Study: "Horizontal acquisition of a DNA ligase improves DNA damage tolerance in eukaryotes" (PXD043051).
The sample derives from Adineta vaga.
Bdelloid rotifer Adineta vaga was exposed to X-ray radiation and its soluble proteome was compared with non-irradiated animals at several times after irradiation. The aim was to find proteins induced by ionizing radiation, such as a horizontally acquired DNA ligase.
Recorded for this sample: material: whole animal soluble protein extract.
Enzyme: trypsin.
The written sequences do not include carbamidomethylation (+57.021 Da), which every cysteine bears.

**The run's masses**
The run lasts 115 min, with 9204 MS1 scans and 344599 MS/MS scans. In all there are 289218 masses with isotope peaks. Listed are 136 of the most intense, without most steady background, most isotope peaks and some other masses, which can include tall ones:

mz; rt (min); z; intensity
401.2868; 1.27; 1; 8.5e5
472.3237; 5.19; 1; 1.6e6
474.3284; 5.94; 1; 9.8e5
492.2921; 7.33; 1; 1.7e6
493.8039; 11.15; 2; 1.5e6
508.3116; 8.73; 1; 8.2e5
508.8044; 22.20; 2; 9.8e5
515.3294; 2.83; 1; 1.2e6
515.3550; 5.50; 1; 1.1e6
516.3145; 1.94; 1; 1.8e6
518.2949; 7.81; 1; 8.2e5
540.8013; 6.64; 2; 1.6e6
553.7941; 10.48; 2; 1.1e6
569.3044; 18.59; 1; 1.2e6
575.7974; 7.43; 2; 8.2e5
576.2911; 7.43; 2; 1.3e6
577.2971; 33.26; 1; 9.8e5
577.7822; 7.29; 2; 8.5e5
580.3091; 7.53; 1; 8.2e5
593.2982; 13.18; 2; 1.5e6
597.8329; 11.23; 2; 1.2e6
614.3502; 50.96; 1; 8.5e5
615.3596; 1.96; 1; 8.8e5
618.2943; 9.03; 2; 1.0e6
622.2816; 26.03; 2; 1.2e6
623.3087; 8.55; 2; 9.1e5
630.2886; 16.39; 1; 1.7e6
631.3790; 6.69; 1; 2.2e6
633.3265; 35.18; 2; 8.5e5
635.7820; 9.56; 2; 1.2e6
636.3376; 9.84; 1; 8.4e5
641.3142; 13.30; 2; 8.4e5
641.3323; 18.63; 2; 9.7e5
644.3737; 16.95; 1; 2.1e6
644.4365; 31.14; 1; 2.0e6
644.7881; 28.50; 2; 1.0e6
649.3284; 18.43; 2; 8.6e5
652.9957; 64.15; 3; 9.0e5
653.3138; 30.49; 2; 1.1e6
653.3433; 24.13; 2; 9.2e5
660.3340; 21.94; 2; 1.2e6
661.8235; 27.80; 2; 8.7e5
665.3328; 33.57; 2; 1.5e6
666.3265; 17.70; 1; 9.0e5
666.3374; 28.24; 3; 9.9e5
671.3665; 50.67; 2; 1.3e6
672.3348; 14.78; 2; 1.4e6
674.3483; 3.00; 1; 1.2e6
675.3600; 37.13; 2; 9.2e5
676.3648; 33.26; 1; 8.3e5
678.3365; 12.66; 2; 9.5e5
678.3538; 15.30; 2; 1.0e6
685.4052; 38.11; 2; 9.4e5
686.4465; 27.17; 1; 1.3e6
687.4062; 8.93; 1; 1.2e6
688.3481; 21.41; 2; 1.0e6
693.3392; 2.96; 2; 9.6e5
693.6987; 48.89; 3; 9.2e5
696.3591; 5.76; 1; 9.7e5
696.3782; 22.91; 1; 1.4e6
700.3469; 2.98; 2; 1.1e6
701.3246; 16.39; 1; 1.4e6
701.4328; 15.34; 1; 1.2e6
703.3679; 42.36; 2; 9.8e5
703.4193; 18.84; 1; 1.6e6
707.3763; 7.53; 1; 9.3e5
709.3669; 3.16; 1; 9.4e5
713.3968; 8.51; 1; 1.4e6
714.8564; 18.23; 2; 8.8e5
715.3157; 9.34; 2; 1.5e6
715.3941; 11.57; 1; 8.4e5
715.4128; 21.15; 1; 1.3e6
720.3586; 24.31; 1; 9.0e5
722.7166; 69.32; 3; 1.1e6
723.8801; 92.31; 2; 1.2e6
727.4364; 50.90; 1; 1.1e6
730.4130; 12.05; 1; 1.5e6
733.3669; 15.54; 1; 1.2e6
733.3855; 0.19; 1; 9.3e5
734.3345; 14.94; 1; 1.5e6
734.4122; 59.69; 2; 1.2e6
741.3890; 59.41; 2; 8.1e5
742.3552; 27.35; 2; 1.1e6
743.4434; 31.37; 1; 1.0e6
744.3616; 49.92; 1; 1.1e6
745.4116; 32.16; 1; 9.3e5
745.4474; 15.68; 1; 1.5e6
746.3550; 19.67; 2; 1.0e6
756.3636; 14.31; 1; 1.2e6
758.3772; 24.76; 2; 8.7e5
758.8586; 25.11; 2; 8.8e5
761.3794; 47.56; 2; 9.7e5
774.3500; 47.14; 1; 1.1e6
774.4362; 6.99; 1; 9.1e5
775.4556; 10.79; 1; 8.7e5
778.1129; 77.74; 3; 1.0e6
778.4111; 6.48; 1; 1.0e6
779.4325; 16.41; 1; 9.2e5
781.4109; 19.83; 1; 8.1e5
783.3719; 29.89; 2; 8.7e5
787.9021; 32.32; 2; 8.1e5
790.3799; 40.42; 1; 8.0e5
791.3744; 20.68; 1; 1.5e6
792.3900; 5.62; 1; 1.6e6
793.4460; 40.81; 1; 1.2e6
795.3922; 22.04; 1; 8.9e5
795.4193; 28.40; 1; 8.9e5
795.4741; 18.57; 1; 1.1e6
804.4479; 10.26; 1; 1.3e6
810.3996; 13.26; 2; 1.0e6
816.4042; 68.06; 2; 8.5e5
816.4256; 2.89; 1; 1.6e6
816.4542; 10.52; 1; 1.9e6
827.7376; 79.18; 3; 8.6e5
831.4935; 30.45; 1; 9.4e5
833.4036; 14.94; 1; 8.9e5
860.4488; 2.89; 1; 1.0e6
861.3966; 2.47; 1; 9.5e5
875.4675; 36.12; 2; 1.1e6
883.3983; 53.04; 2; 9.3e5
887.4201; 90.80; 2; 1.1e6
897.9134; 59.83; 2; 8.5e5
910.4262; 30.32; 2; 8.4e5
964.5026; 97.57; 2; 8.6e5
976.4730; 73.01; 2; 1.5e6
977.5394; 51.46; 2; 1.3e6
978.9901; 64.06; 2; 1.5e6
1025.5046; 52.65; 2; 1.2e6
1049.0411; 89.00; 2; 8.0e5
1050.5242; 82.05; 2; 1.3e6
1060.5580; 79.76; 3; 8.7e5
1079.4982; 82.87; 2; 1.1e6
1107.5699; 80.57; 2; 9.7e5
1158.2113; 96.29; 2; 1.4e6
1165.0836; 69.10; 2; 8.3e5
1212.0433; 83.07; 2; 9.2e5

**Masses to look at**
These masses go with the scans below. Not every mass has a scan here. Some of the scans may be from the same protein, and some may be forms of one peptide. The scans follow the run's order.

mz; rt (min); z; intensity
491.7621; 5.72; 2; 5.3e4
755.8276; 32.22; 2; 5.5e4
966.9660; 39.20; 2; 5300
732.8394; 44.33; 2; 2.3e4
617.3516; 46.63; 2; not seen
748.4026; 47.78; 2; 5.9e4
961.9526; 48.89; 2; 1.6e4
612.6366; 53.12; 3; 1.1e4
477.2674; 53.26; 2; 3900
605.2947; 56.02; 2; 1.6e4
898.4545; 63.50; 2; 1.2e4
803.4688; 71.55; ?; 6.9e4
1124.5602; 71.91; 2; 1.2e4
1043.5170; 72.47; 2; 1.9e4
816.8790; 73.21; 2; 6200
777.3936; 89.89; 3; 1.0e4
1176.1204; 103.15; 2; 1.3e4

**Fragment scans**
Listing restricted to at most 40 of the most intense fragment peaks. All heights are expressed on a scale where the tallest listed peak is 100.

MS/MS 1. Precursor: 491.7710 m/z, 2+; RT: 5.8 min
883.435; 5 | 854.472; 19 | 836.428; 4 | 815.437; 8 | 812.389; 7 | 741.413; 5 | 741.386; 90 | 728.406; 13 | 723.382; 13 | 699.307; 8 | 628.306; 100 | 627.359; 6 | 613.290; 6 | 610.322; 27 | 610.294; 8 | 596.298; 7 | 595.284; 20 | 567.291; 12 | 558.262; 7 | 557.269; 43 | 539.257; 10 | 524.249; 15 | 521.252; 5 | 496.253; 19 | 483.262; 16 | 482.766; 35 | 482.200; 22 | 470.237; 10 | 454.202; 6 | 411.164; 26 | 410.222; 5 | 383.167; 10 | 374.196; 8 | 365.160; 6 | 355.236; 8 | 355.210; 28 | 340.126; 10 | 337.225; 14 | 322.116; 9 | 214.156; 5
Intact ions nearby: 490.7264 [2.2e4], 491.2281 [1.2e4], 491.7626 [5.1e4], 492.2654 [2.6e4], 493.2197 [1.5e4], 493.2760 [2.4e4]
Putative peptide: QLLASDHAK (confident)
From: Prolyl 4-hydroxylase alpha subunit domain-containing protein (KXQ929_LOCUS657, A0A818HZC2, Adineta steineri)
Peak identities: {"214.156": "a2", "322.116": "int(SDH-H2O)", "337.225": "b3-H2O", "340.126": "int(SDH)", "355.210": "y3", "355.236": "b3", "374.196": "b7-H2O 2+", "411.164": "int(ASDH)", "470.237": "y4", "482.766": "precursor-H2O 2+", "483.262": "precursor-NH3 2+", "539.257": "y5-H2O", "557.269": "y5", "610.294": "y6-H2O", "610.322": "b6-H2O", "628.306": "y6", "723.382": "y7-H2O", "741.386": "y7", "836.428": "b8", "854.472": "y8"}

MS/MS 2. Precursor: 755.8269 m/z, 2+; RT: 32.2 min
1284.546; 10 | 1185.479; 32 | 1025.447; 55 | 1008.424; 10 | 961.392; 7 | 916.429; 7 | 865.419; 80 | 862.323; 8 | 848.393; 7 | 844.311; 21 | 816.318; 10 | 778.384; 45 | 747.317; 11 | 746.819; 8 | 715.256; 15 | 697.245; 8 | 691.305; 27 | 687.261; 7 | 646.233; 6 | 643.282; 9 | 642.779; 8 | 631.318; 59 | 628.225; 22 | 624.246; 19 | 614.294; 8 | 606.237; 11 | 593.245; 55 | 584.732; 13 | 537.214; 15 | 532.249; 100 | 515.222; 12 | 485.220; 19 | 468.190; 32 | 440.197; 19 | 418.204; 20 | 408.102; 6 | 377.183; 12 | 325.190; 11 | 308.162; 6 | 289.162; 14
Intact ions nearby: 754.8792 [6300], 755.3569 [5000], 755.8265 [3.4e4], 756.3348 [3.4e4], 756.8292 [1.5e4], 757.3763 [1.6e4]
Putative peptide: EPVCCSFVNENR (confident)
From: Prolyl 4-hydroxylase alpha subunit domain-containing protein (KXQ929_LOCUS657, A0A818HZC2, Adineta steineri)
Peak identities: {"289.162": "y2", "308.162": "b3-H2O", "408.102": "int(CCS)", "418.204": "y3", "468.190": "b4-H2O", "515.222": "y4-NH3", "532.249": "y4", "584.732": "y9-NH3 2+", "593.245": "y9 2+", "614.294": "y5-NH3", "628.225": "b5-H2O", "631.318": "y5", "642.779": "y10 2+", "643.282": "y10 2+ 13C", "646.233": "b5", "691.305": "y11 2+", "715.256": "b6-H2O", "746.819": "precursor-H2O 2+", "747.317": "precursor-NH3 2+", "778.384": "y6", "848.393": "y7-NH3", "862.323": "b7-H2O", "865.419": "y7", "961.392": "b8-H2O", "1008.424": "y8-NH3", "1025.447": "y8", "1185.479": "y9", "1284.546": "y10"}

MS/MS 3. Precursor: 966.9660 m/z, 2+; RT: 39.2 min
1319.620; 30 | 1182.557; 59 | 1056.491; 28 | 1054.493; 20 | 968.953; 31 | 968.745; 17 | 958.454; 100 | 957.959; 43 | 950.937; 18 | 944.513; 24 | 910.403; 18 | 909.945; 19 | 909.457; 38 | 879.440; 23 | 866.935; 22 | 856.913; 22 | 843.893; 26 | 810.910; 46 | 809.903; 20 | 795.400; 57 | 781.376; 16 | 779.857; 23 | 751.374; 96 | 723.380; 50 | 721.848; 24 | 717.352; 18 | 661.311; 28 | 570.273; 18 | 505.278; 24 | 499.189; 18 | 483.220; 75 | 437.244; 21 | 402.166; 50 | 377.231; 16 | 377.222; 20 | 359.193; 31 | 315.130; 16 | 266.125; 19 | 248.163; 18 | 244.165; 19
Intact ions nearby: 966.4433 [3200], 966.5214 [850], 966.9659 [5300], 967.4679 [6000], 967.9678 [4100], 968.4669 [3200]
Putative peptide: DAQSVLHQMQYQQQTK (confident)
From: COMM domain-containing protein 3 (EDS130_LOCUS14643, A0A814GGY2, Adineta ricciae)
Peak identities: {"248.163": "y2", "266.125": "int(HQ)", "315.130": "b3", "359.193": "y3-NH3", "402.166": "b4", "483.220": "b5-H2O", "723.380": "a7", "751.374": "b7", "795.400": "y6", "809.903": "y13 2+", "879.440": "b8", "909.457": "y15 2+", "957.959": "precursor-H2O 2+", "958.454": "precursor-NH3 2+", "1054.493": "y8", "1182.557": "y9", "1319.620": "y10"}

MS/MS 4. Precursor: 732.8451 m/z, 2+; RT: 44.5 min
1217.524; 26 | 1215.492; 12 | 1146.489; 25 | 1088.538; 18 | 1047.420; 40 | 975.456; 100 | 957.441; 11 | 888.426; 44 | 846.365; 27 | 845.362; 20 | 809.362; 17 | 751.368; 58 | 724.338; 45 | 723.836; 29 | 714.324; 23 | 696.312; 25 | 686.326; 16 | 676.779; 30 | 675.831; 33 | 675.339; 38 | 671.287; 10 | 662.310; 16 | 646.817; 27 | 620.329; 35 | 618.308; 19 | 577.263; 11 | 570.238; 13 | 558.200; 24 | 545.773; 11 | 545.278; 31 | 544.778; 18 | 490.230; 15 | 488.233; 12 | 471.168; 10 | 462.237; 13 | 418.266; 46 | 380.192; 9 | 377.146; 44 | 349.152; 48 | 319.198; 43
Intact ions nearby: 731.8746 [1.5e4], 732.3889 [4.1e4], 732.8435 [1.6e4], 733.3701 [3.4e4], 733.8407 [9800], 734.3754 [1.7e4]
Putative peptide: DGGFISHMSDVATK (confident)
From: Uncharacterized protein (EDS130_LOCUS30574, A0A815E0E9, Adineta ricciae)
Peak identities: {"319.198": "y3", "349.152": "a4", "377.146": "b4", "418.266": "y4", "462.237": "a5", "471.168": "int(HMSD)", "488.233": "y9 2+", "490.230": "b5", "544.778": "y10 2+", "577.263": "b6", "618.308": "y11 2+", "620.329": "y6", "646.817": "y12 2+", "686.326": "a7", "696.312": "b7-H2O", "714.324": "b7", "723.836": "precursor-H2O 2+", "724.338": "precursor-H2O 2+ 13C", "751.368": "y7", "845.362": "b8", "888.426": "y8", "957.441": "y9-H2O", "975.456": "y9", "1047.420": "b10", "1088.538": "y10", "1146.489": "b11", "1217.524": "b12"}

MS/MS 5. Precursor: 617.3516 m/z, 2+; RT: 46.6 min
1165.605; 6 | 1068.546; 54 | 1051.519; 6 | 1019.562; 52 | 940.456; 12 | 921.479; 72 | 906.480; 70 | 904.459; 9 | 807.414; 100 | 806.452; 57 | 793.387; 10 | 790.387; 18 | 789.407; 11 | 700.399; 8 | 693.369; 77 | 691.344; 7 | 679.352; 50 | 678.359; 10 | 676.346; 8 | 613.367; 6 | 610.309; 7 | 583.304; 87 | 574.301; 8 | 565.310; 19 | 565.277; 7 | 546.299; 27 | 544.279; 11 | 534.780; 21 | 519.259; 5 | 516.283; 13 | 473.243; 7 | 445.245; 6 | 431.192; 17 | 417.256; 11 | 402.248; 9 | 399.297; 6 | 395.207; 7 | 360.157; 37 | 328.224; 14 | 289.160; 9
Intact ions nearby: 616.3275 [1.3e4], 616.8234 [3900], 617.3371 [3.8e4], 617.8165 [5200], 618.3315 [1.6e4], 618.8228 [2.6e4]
Putative peptide: TILVQNYINR (confident)
From: Prolyl 4-hydroxylase alpha subunit domain-containing protein (KXQ929_LOCUS657, A0A818HZC2, Adineta steineri)
Peak identities: {"289.160": "y2", "328.224": "b3", "402.248": "y3", "519.259": "int(QNYI)", "565.310": "y4", "679.352": "y5", "790.387": "y6-NH3", "807.414": "y6", "906.480": "y7", "1019.562": "y8"}

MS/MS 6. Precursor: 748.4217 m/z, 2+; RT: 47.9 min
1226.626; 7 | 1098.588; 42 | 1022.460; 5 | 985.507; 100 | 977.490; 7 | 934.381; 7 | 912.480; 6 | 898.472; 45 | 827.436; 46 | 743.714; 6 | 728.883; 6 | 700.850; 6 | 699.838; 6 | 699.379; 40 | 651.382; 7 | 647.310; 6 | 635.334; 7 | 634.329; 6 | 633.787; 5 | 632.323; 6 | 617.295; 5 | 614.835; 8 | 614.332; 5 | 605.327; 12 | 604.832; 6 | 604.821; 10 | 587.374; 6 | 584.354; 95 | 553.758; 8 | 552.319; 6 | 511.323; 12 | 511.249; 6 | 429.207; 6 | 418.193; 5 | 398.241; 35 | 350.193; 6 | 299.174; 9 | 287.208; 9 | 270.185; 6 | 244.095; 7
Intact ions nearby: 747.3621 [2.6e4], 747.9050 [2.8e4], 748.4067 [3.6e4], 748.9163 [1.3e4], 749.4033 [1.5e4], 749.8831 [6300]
Putative peptide: VGIQISAQDPQIAR (confident)
From: Uncharacterized protein (EDS130_LOCUS16971, A0A814JRA0, Adineta ricciae)
Peak identities: {"244.095": "int(QD)", "270.185": "b3", "299.174": "int(GIQ)", "398.241": "b4", "511.323": "b5", "584.354": "y5", "604.821": "y11-H2O 2+", "605.327": "y11-NH3 2+", "651.382": "b7-H2O", "699.379": "y6", "827.436": "y7", "898.472": "y8", "912.480": "b9", "985.507": "y9", "1098.588": "y10", "1226.626": "y11"}

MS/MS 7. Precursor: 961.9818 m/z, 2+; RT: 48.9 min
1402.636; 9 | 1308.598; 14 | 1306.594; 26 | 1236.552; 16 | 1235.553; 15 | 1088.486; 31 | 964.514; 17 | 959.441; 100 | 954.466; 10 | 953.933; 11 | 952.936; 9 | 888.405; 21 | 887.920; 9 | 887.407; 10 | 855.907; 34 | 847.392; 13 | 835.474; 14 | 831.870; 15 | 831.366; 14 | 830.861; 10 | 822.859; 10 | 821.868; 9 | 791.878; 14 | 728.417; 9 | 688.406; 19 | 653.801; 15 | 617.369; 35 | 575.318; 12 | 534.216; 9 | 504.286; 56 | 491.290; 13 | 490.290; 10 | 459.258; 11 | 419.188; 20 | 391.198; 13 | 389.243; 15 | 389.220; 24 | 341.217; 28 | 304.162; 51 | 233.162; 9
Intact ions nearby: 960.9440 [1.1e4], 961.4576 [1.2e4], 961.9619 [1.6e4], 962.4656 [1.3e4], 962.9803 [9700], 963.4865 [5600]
Putative peptide: IVQYIAFEPAKEN(deam)DER (confident)
From: Uncharacterized protein (EDS130_LOCUS30574, A0A815E0E9, Adineta ricciae)
Peak identities: {"304.162": "y2", "341.217": "b3", "391.198": "int(VQY)", "419.188": "y3", "504.286": "b4", "534.216": "y4", "617.369": "b5", "653.801": "y11 2+", "688.406": "b6", "791.878": "y13 2+", "835.474": "b7", "847.392": "y14-NH3 2+", "855.907": "y14 2+", "959.441": "y8", "964.514": "b8", "1088.486": "y9", "1235.553": "y10", "1236.552": "y10 13C", "1306.594": "y11", "1402.636": "y12-NH3"}

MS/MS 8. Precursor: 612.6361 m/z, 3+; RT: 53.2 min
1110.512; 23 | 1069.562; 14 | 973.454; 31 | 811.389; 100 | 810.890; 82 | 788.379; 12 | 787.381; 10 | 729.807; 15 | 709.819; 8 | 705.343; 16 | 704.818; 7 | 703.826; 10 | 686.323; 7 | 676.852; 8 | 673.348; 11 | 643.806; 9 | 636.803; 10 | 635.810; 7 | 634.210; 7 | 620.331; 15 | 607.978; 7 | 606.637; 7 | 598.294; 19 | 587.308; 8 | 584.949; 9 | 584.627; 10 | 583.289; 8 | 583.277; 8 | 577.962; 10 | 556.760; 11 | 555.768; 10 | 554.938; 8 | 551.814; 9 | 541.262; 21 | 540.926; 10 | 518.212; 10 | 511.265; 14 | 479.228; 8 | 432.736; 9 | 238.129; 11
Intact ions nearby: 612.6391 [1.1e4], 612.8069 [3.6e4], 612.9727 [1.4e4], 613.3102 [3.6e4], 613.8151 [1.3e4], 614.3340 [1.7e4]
Putative peptide: SKPNWLHWDQNPWK (fairly confident)
From: Uncharacterized protein (EDS130_LOCUS30574, A0A815E0E9, Adineta ricciae)
Peak identities: {"511.265": "int(PNWL)", "540.926": "y12 3+", "606.637": "precursor-H2O 3+", "705.343": "y10 2+", "787.381": "y6", "810.890": "y12 2+", "811.389": "y12 2+ 13C", "973.454": "y7", "1110.512": "y8"}

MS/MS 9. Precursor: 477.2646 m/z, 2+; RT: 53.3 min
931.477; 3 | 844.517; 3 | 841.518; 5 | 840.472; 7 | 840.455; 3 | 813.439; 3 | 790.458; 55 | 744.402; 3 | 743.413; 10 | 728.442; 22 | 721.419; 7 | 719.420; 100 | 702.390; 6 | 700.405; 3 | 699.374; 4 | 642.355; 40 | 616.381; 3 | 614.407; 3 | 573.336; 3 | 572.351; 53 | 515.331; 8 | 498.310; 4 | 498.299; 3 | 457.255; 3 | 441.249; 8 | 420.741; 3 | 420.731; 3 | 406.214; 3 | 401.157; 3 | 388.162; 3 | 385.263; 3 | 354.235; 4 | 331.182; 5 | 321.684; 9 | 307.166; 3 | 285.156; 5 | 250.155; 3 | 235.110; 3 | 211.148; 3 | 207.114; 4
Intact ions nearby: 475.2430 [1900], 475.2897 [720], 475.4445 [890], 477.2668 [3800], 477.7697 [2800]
Putative peptide: YAFGNLLR (confident)
From: Prolyl 4-hydroxylase alpha subunit domain-containing protein (KXQ929_LOCUS657, A0A818HZC2, Adineta steineri)
Peak identities: {"207.114": "a2", "235.110": "b2", "285.156": "int(GNL)", "498.299": "y4-NH3", "515.331": "y4", "572.351": "y5", "702.390": "y6-NH3", "719.420": "y6", "790.458": "y7"}

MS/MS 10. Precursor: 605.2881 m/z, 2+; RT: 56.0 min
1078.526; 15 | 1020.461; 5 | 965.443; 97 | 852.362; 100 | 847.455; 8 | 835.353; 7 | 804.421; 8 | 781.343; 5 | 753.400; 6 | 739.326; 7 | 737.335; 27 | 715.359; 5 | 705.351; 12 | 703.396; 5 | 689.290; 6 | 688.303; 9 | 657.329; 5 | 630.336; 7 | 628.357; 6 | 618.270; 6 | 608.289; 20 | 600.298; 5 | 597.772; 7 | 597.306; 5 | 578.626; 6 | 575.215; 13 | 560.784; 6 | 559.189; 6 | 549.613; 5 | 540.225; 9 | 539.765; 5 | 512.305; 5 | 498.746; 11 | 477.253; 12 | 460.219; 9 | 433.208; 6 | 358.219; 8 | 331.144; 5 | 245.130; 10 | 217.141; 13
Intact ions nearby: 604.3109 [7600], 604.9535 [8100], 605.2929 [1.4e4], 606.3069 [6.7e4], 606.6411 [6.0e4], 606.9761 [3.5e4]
Putative peptide: MLIDEMQAMK (confident)
From: Uncharacterized protein (EDS130_LOCUS16971, A0A814JRA0, Adineta ricciae)
Peak identities: {"217.141": "a2", "245.130": "b2", "331.144": "int(MQA)", "358.219": "b3", "460.219": "y4-NH3", "477.253": "y4", "539.765": "y9 2+", "608.289": "y5", "737.335": "y6", "852.362": "y7", "965.443": "y8", "1078.526": "y9"}

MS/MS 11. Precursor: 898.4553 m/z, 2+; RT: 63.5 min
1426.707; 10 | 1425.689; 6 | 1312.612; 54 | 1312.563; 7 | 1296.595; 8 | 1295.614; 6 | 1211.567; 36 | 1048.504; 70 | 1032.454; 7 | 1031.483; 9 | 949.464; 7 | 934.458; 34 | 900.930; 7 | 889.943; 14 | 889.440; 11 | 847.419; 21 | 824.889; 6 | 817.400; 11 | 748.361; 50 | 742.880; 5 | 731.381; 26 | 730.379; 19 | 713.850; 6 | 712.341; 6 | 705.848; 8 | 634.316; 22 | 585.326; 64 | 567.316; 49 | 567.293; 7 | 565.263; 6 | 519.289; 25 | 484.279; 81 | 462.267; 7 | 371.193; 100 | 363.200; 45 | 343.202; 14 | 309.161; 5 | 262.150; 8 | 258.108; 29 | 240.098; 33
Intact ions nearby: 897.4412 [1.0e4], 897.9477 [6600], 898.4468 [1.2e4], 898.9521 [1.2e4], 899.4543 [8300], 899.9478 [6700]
Putative peptide: (ac)-SQLITYNSVNDGVTSR (fairly confident)
From: Uncharacterized protein (EDS130_LOCUS16971, A0A814JRA0, Adineta ricciae)
Peak identities: {"240.098": "b2-H2O", "258.108": "b2", "262.150": "y2", "343.202": "a3", "363.200": "y3", "371.193": "b3", "462.267": "y4", "484.279": "b4", "519.289": "y5", "567.316": "b5-H2O", "585.326": "b5", "634.316": "y6", "730.379": "b6-H2O", "748.361": "y7", "847.419": "y8", "889.440": "precursor-H2O 2+", "889.943": "precursor-NH3 2+", "934.458": "y9", "949.464": "b8", "1031.483": "y10-NH3", "1048.504": "y10", "1211.567": "y11", "1312.612": "y12", "1425.689": "y13"}

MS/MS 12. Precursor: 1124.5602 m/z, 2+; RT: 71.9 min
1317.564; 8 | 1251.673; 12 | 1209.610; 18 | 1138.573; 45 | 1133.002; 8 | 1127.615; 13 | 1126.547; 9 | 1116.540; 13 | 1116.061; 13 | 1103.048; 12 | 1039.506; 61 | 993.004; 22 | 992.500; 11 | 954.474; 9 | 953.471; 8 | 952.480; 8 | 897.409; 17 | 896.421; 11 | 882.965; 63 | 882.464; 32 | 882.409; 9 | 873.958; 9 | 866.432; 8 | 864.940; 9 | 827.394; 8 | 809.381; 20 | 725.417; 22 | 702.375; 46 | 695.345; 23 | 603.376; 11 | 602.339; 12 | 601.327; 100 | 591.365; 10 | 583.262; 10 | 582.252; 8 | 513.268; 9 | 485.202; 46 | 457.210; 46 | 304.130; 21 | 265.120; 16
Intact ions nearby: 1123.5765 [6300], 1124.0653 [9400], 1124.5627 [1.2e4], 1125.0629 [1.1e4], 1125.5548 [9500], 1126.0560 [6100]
Putative peptide: YTGYPLNSTLVSSYTPDTIR (confident)
From: Uncharacterized protein (EDS130_LOCUS16971, A0A814JRA0, Adineta ricciae)
Peak identities: {"265.120": "b2", "304.130": "b3-H2O", "457.210": "a4", "485.202": "b4", "513.268": "int(PLNST)", "582.252": "b5", "601.327": "y5", "695.345": "b6", "702.375": "y6", "809.381": "b7", "873.958": "y16-NH3 2+", "882.464": "y16 2+", "882.965": "y16 2+ 13C", "896.421": "b8", "952.480": "y8", "992.500": "y18 2+", "993.004": "y18 2+ 13C", "1039.506": "y9", "1116.061": "precursor-NH3 2+", "1138.573": "y10", "1209.610": "b11", "1251.673": "y11"}

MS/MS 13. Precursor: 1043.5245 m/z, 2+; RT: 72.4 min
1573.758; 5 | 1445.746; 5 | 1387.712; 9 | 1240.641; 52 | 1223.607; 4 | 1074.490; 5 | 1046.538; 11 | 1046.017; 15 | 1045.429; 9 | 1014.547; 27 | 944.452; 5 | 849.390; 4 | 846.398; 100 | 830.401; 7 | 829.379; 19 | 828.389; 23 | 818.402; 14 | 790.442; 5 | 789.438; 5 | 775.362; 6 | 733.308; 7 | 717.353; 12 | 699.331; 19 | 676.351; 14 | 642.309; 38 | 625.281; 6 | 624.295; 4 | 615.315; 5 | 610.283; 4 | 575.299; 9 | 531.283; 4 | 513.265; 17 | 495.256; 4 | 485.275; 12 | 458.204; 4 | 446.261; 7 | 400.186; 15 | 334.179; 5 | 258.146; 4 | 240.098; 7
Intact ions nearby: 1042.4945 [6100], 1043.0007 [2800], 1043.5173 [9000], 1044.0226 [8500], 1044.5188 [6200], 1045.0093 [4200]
Putative peptide: unidentified

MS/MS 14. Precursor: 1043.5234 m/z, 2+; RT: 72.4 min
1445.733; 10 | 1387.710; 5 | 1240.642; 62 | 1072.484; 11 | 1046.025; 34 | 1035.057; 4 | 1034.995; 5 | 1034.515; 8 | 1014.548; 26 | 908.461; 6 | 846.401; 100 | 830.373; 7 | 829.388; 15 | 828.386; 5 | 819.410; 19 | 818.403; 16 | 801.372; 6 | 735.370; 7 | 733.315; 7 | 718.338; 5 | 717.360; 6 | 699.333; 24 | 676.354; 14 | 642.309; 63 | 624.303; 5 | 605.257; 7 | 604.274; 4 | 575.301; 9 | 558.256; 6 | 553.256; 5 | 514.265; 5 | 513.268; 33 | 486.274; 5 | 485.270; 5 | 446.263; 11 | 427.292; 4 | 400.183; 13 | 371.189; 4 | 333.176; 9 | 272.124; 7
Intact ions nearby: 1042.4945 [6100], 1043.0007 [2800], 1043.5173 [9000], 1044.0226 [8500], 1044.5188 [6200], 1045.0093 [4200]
Putative peptide: not identified

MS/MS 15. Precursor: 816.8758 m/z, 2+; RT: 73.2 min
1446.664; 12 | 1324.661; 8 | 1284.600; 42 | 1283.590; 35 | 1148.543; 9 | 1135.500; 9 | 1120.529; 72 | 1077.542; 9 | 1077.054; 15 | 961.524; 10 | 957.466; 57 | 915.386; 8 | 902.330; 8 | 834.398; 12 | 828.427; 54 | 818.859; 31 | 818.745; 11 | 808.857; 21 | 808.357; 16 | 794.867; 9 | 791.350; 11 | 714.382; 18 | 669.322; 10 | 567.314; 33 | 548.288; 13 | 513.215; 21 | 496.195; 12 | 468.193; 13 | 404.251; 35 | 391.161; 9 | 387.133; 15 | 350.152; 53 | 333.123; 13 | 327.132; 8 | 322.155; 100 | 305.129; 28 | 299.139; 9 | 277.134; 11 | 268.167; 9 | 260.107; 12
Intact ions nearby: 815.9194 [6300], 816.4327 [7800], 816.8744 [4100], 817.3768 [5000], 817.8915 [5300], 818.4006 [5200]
Putative peptide: WYYYENFYSLGK (confident)
From: Prolyl 4-hydroxylase alpha subunit domain-containing protein (KXQ929_LOCUS657, A0A818HZC2, Adineta steineri)
Peak identities: {"299.139": "int(YY-CO)", "322.155": "a2", "327.132": "int(YY)", "350.152": "b2", "391.161": "int(ENF)", "404.251": "y4", "513.215": "b3", "567.314": "y5", "714.382": "y6", "808.357": "precursor-NH3 2+", "808.857": "precursor-NH3 2+ 13C", "828.427": "y7", "902.330": "b6-NH3", "957.466": "y8", "1120.529": "y9", "1283.590": "y10", "1284.600": "y10 13C", "1446.664": "y11"}

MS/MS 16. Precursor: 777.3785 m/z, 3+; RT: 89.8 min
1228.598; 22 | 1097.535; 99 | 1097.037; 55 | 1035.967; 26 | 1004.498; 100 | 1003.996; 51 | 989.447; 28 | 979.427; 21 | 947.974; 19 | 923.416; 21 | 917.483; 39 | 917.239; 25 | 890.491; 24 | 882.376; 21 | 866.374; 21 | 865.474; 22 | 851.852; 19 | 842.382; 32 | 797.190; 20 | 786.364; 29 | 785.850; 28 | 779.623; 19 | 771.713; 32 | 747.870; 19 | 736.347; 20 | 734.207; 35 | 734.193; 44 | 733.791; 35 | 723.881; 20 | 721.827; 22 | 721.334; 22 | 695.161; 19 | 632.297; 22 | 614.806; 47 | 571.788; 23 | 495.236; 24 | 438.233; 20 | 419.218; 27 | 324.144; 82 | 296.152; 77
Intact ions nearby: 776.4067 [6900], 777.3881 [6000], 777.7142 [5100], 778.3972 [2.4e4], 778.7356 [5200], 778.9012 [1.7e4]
Putative peptide: HWLFEEFLSHDECLNLIK (leaning) / HWLFEEFLSHDECINLIK (doubtful)
From: Prolyl 4-hydroxylase alpha subunit domain-containing protein (KXQ929_LOCUS657, A0A818HZC2, Adineta steineri)
Peak identities, taking the likeliest candidate: {"296.152": "a2", "324.144": "b2", "419.218": "b3-H2O", "495.236": "b7 2+", "614.806": "y10 2+", "721.334": "b11 2+", "771.713": "precursor-NH3 3+", "785.850": "b12 2+", "842.382": "b6", "979.427": "b15 2+", "989.447": "b7", "1003.996": "y16 2+", "1004.498": "y8", "1035.967": "b16 2+", "1097.037": "y17 2+", "1097.535": "y17 2+ 13C", "1228.598": "y10"}

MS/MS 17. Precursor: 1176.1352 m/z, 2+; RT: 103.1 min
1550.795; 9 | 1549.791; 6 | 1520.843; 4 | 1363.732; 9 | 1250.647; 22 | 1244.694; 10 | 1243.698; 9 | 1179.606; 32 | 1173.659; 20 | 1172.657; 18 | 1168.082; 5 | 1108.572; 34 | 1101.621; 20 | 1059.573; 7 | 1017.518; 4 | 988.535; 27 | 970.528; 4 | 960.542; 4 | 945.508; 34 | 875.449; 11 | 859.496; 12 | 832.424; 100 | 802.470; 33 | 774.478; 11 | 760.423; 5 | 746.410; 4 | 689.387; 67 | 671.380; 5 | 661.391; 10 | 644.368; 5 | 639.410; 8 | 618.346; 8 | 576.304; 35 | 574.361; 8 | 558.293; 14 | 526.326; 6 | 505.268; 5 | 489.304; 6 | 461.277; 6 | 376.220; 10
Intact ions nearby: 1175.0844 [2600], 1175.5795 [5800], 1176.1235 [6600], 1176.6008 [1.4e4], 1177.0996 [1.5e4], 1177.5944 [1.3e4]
Putative peptide: ALYLDLIGELAAYLPMN(deam)IAASK (fairly confident)
From: Prolyl 4-hydroxylase alpha subunit domain-containing protein (KXQ929_LOCUS657, A0A818HZC2, Adineta steineri)
Peak identities: {"376.220": "y4", "461.277": "b4", "489.304": "y5", "505.268": "int(LYLD)", "558.293": "b5-H2O", "576.304": "b5", "661.391": "a6", "671.380": "b6-H2O", "689.387": "b6", "774.478": "a7", "802.470": "b7", "832.424": "y8", "859.496": "b8", "945.508": "y9", "960.542": "a9", "970.528": "b9-H2O", "988.535": "b9", "1101.621": "b10", "1108.572": "y10", "1172.657": "b11", "1173.659": "b11 13C", "1179.606": "y11", "1243.698": "b12", "1244.694": "b12 13C", "1250.647": "y12", "1363.732": "y13", "1549.791": "y15", "1550.795": "y15 13C"}

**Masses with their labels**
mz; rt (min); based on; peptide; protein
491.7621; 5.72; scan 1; QLLASDHAK; Prolyl 4-hydroxylase alpha subunit domain-containing protein (A0A818HZC2)
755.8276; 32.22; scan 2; EPVCCSFVNENR; Prolyl 4-hydroxylase alpha subunit domain-containing protein (A0A818HZC2)
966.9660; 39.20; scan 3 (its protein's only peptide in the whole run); DAQSVLHQMQYQQQTK; COMM domain-containing protein 3 (A0A814GGY2) (rests on one peptide)
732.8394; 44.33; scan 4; DGGFISHMSDVATK; Uncharacterized protein (A0A815E0E9)
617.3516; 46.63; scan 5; TILVQNYINR; Prolyl 4-hydroxylase alpha subunit domain-containing protein (A0A818HZC2)
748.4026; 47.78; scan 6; VGIQISAQDPQIAR; Uncharacterized protein (A0A814JRA0)
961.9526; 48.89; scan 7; IVQYIAFEPAKEN(deam)DER; Uncharacterized protein (A0A815E0E9)
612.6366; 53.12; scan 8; SKPNWLHWDQNPWK; Uncharacterized protein (A0A815E0E9)
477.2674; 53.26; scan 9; YAFGNLLR; Prolyl 4-hydroxylase alpha subunit domain-containing protein (A0A818HZC2)
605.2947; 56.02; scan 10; MLIDEMQAMK; Uncharacterized protein (A0A814JRA0)
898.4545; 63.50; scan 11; (ac)-SQLITYNSVNDGVTSR; Uncharacterized protein (A0A814JRA0)
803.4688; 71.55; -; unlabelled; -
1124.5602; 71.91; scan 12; YTGYPLNSTLVSSYTPDTIR; Uncharacterized protein (A0A814JRA0)
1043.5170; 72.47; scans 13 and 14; unlabelled; -
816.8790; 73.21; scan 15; WYYYENFYSLGK; Prolyl 4-hydroxylase alpha subunit domain-containing protein (A0A818HZC2)
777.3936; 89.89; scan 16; HWLFEEFLSHDECLNLIK (I or L uncertain); Prolyl 4-hydroxylase alpha subunit domain-containing protein (A0A818HZC2)
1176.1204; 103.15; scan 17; ALYLDLIGELAAYLPMN(deam)IAASK; Prolyl 4-hydroxylase alpha subunit domain-containing protein (A0A818HZC2)

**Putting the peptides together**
- Scans 1, 2, 5, 9, 15, 16 and 17: 7 peptides of Prolyl 4-hydroxylase alpha subunit domain-containing protein (KXQ929_LOCUS657, A0A818HZC2, Adineta steineri). These scans cover residues 617-634, 829-840, 1021-1030, 1377-1385, 1484-1491, 1556-1567 and 1653-1674 of its 2115 residues.
- Scans 4, 7 and 8: 3 peptides of Uncharacterized protein (EDS130_LOCUS30574, A0A815E0E9, Adineta ricciae). These scans cover residues 95-108, 168-181 and 275-290 of its 736 residues.
- Scans 6, 10, 11 and 12: 4 peptides of Uncharacterized protein (EDS130_LOCUS16971, A0A814JRA0, Adineta ricciae). These scans cover residues 431-446, 448-467, 490-503 and 899-908 of its 956 residues.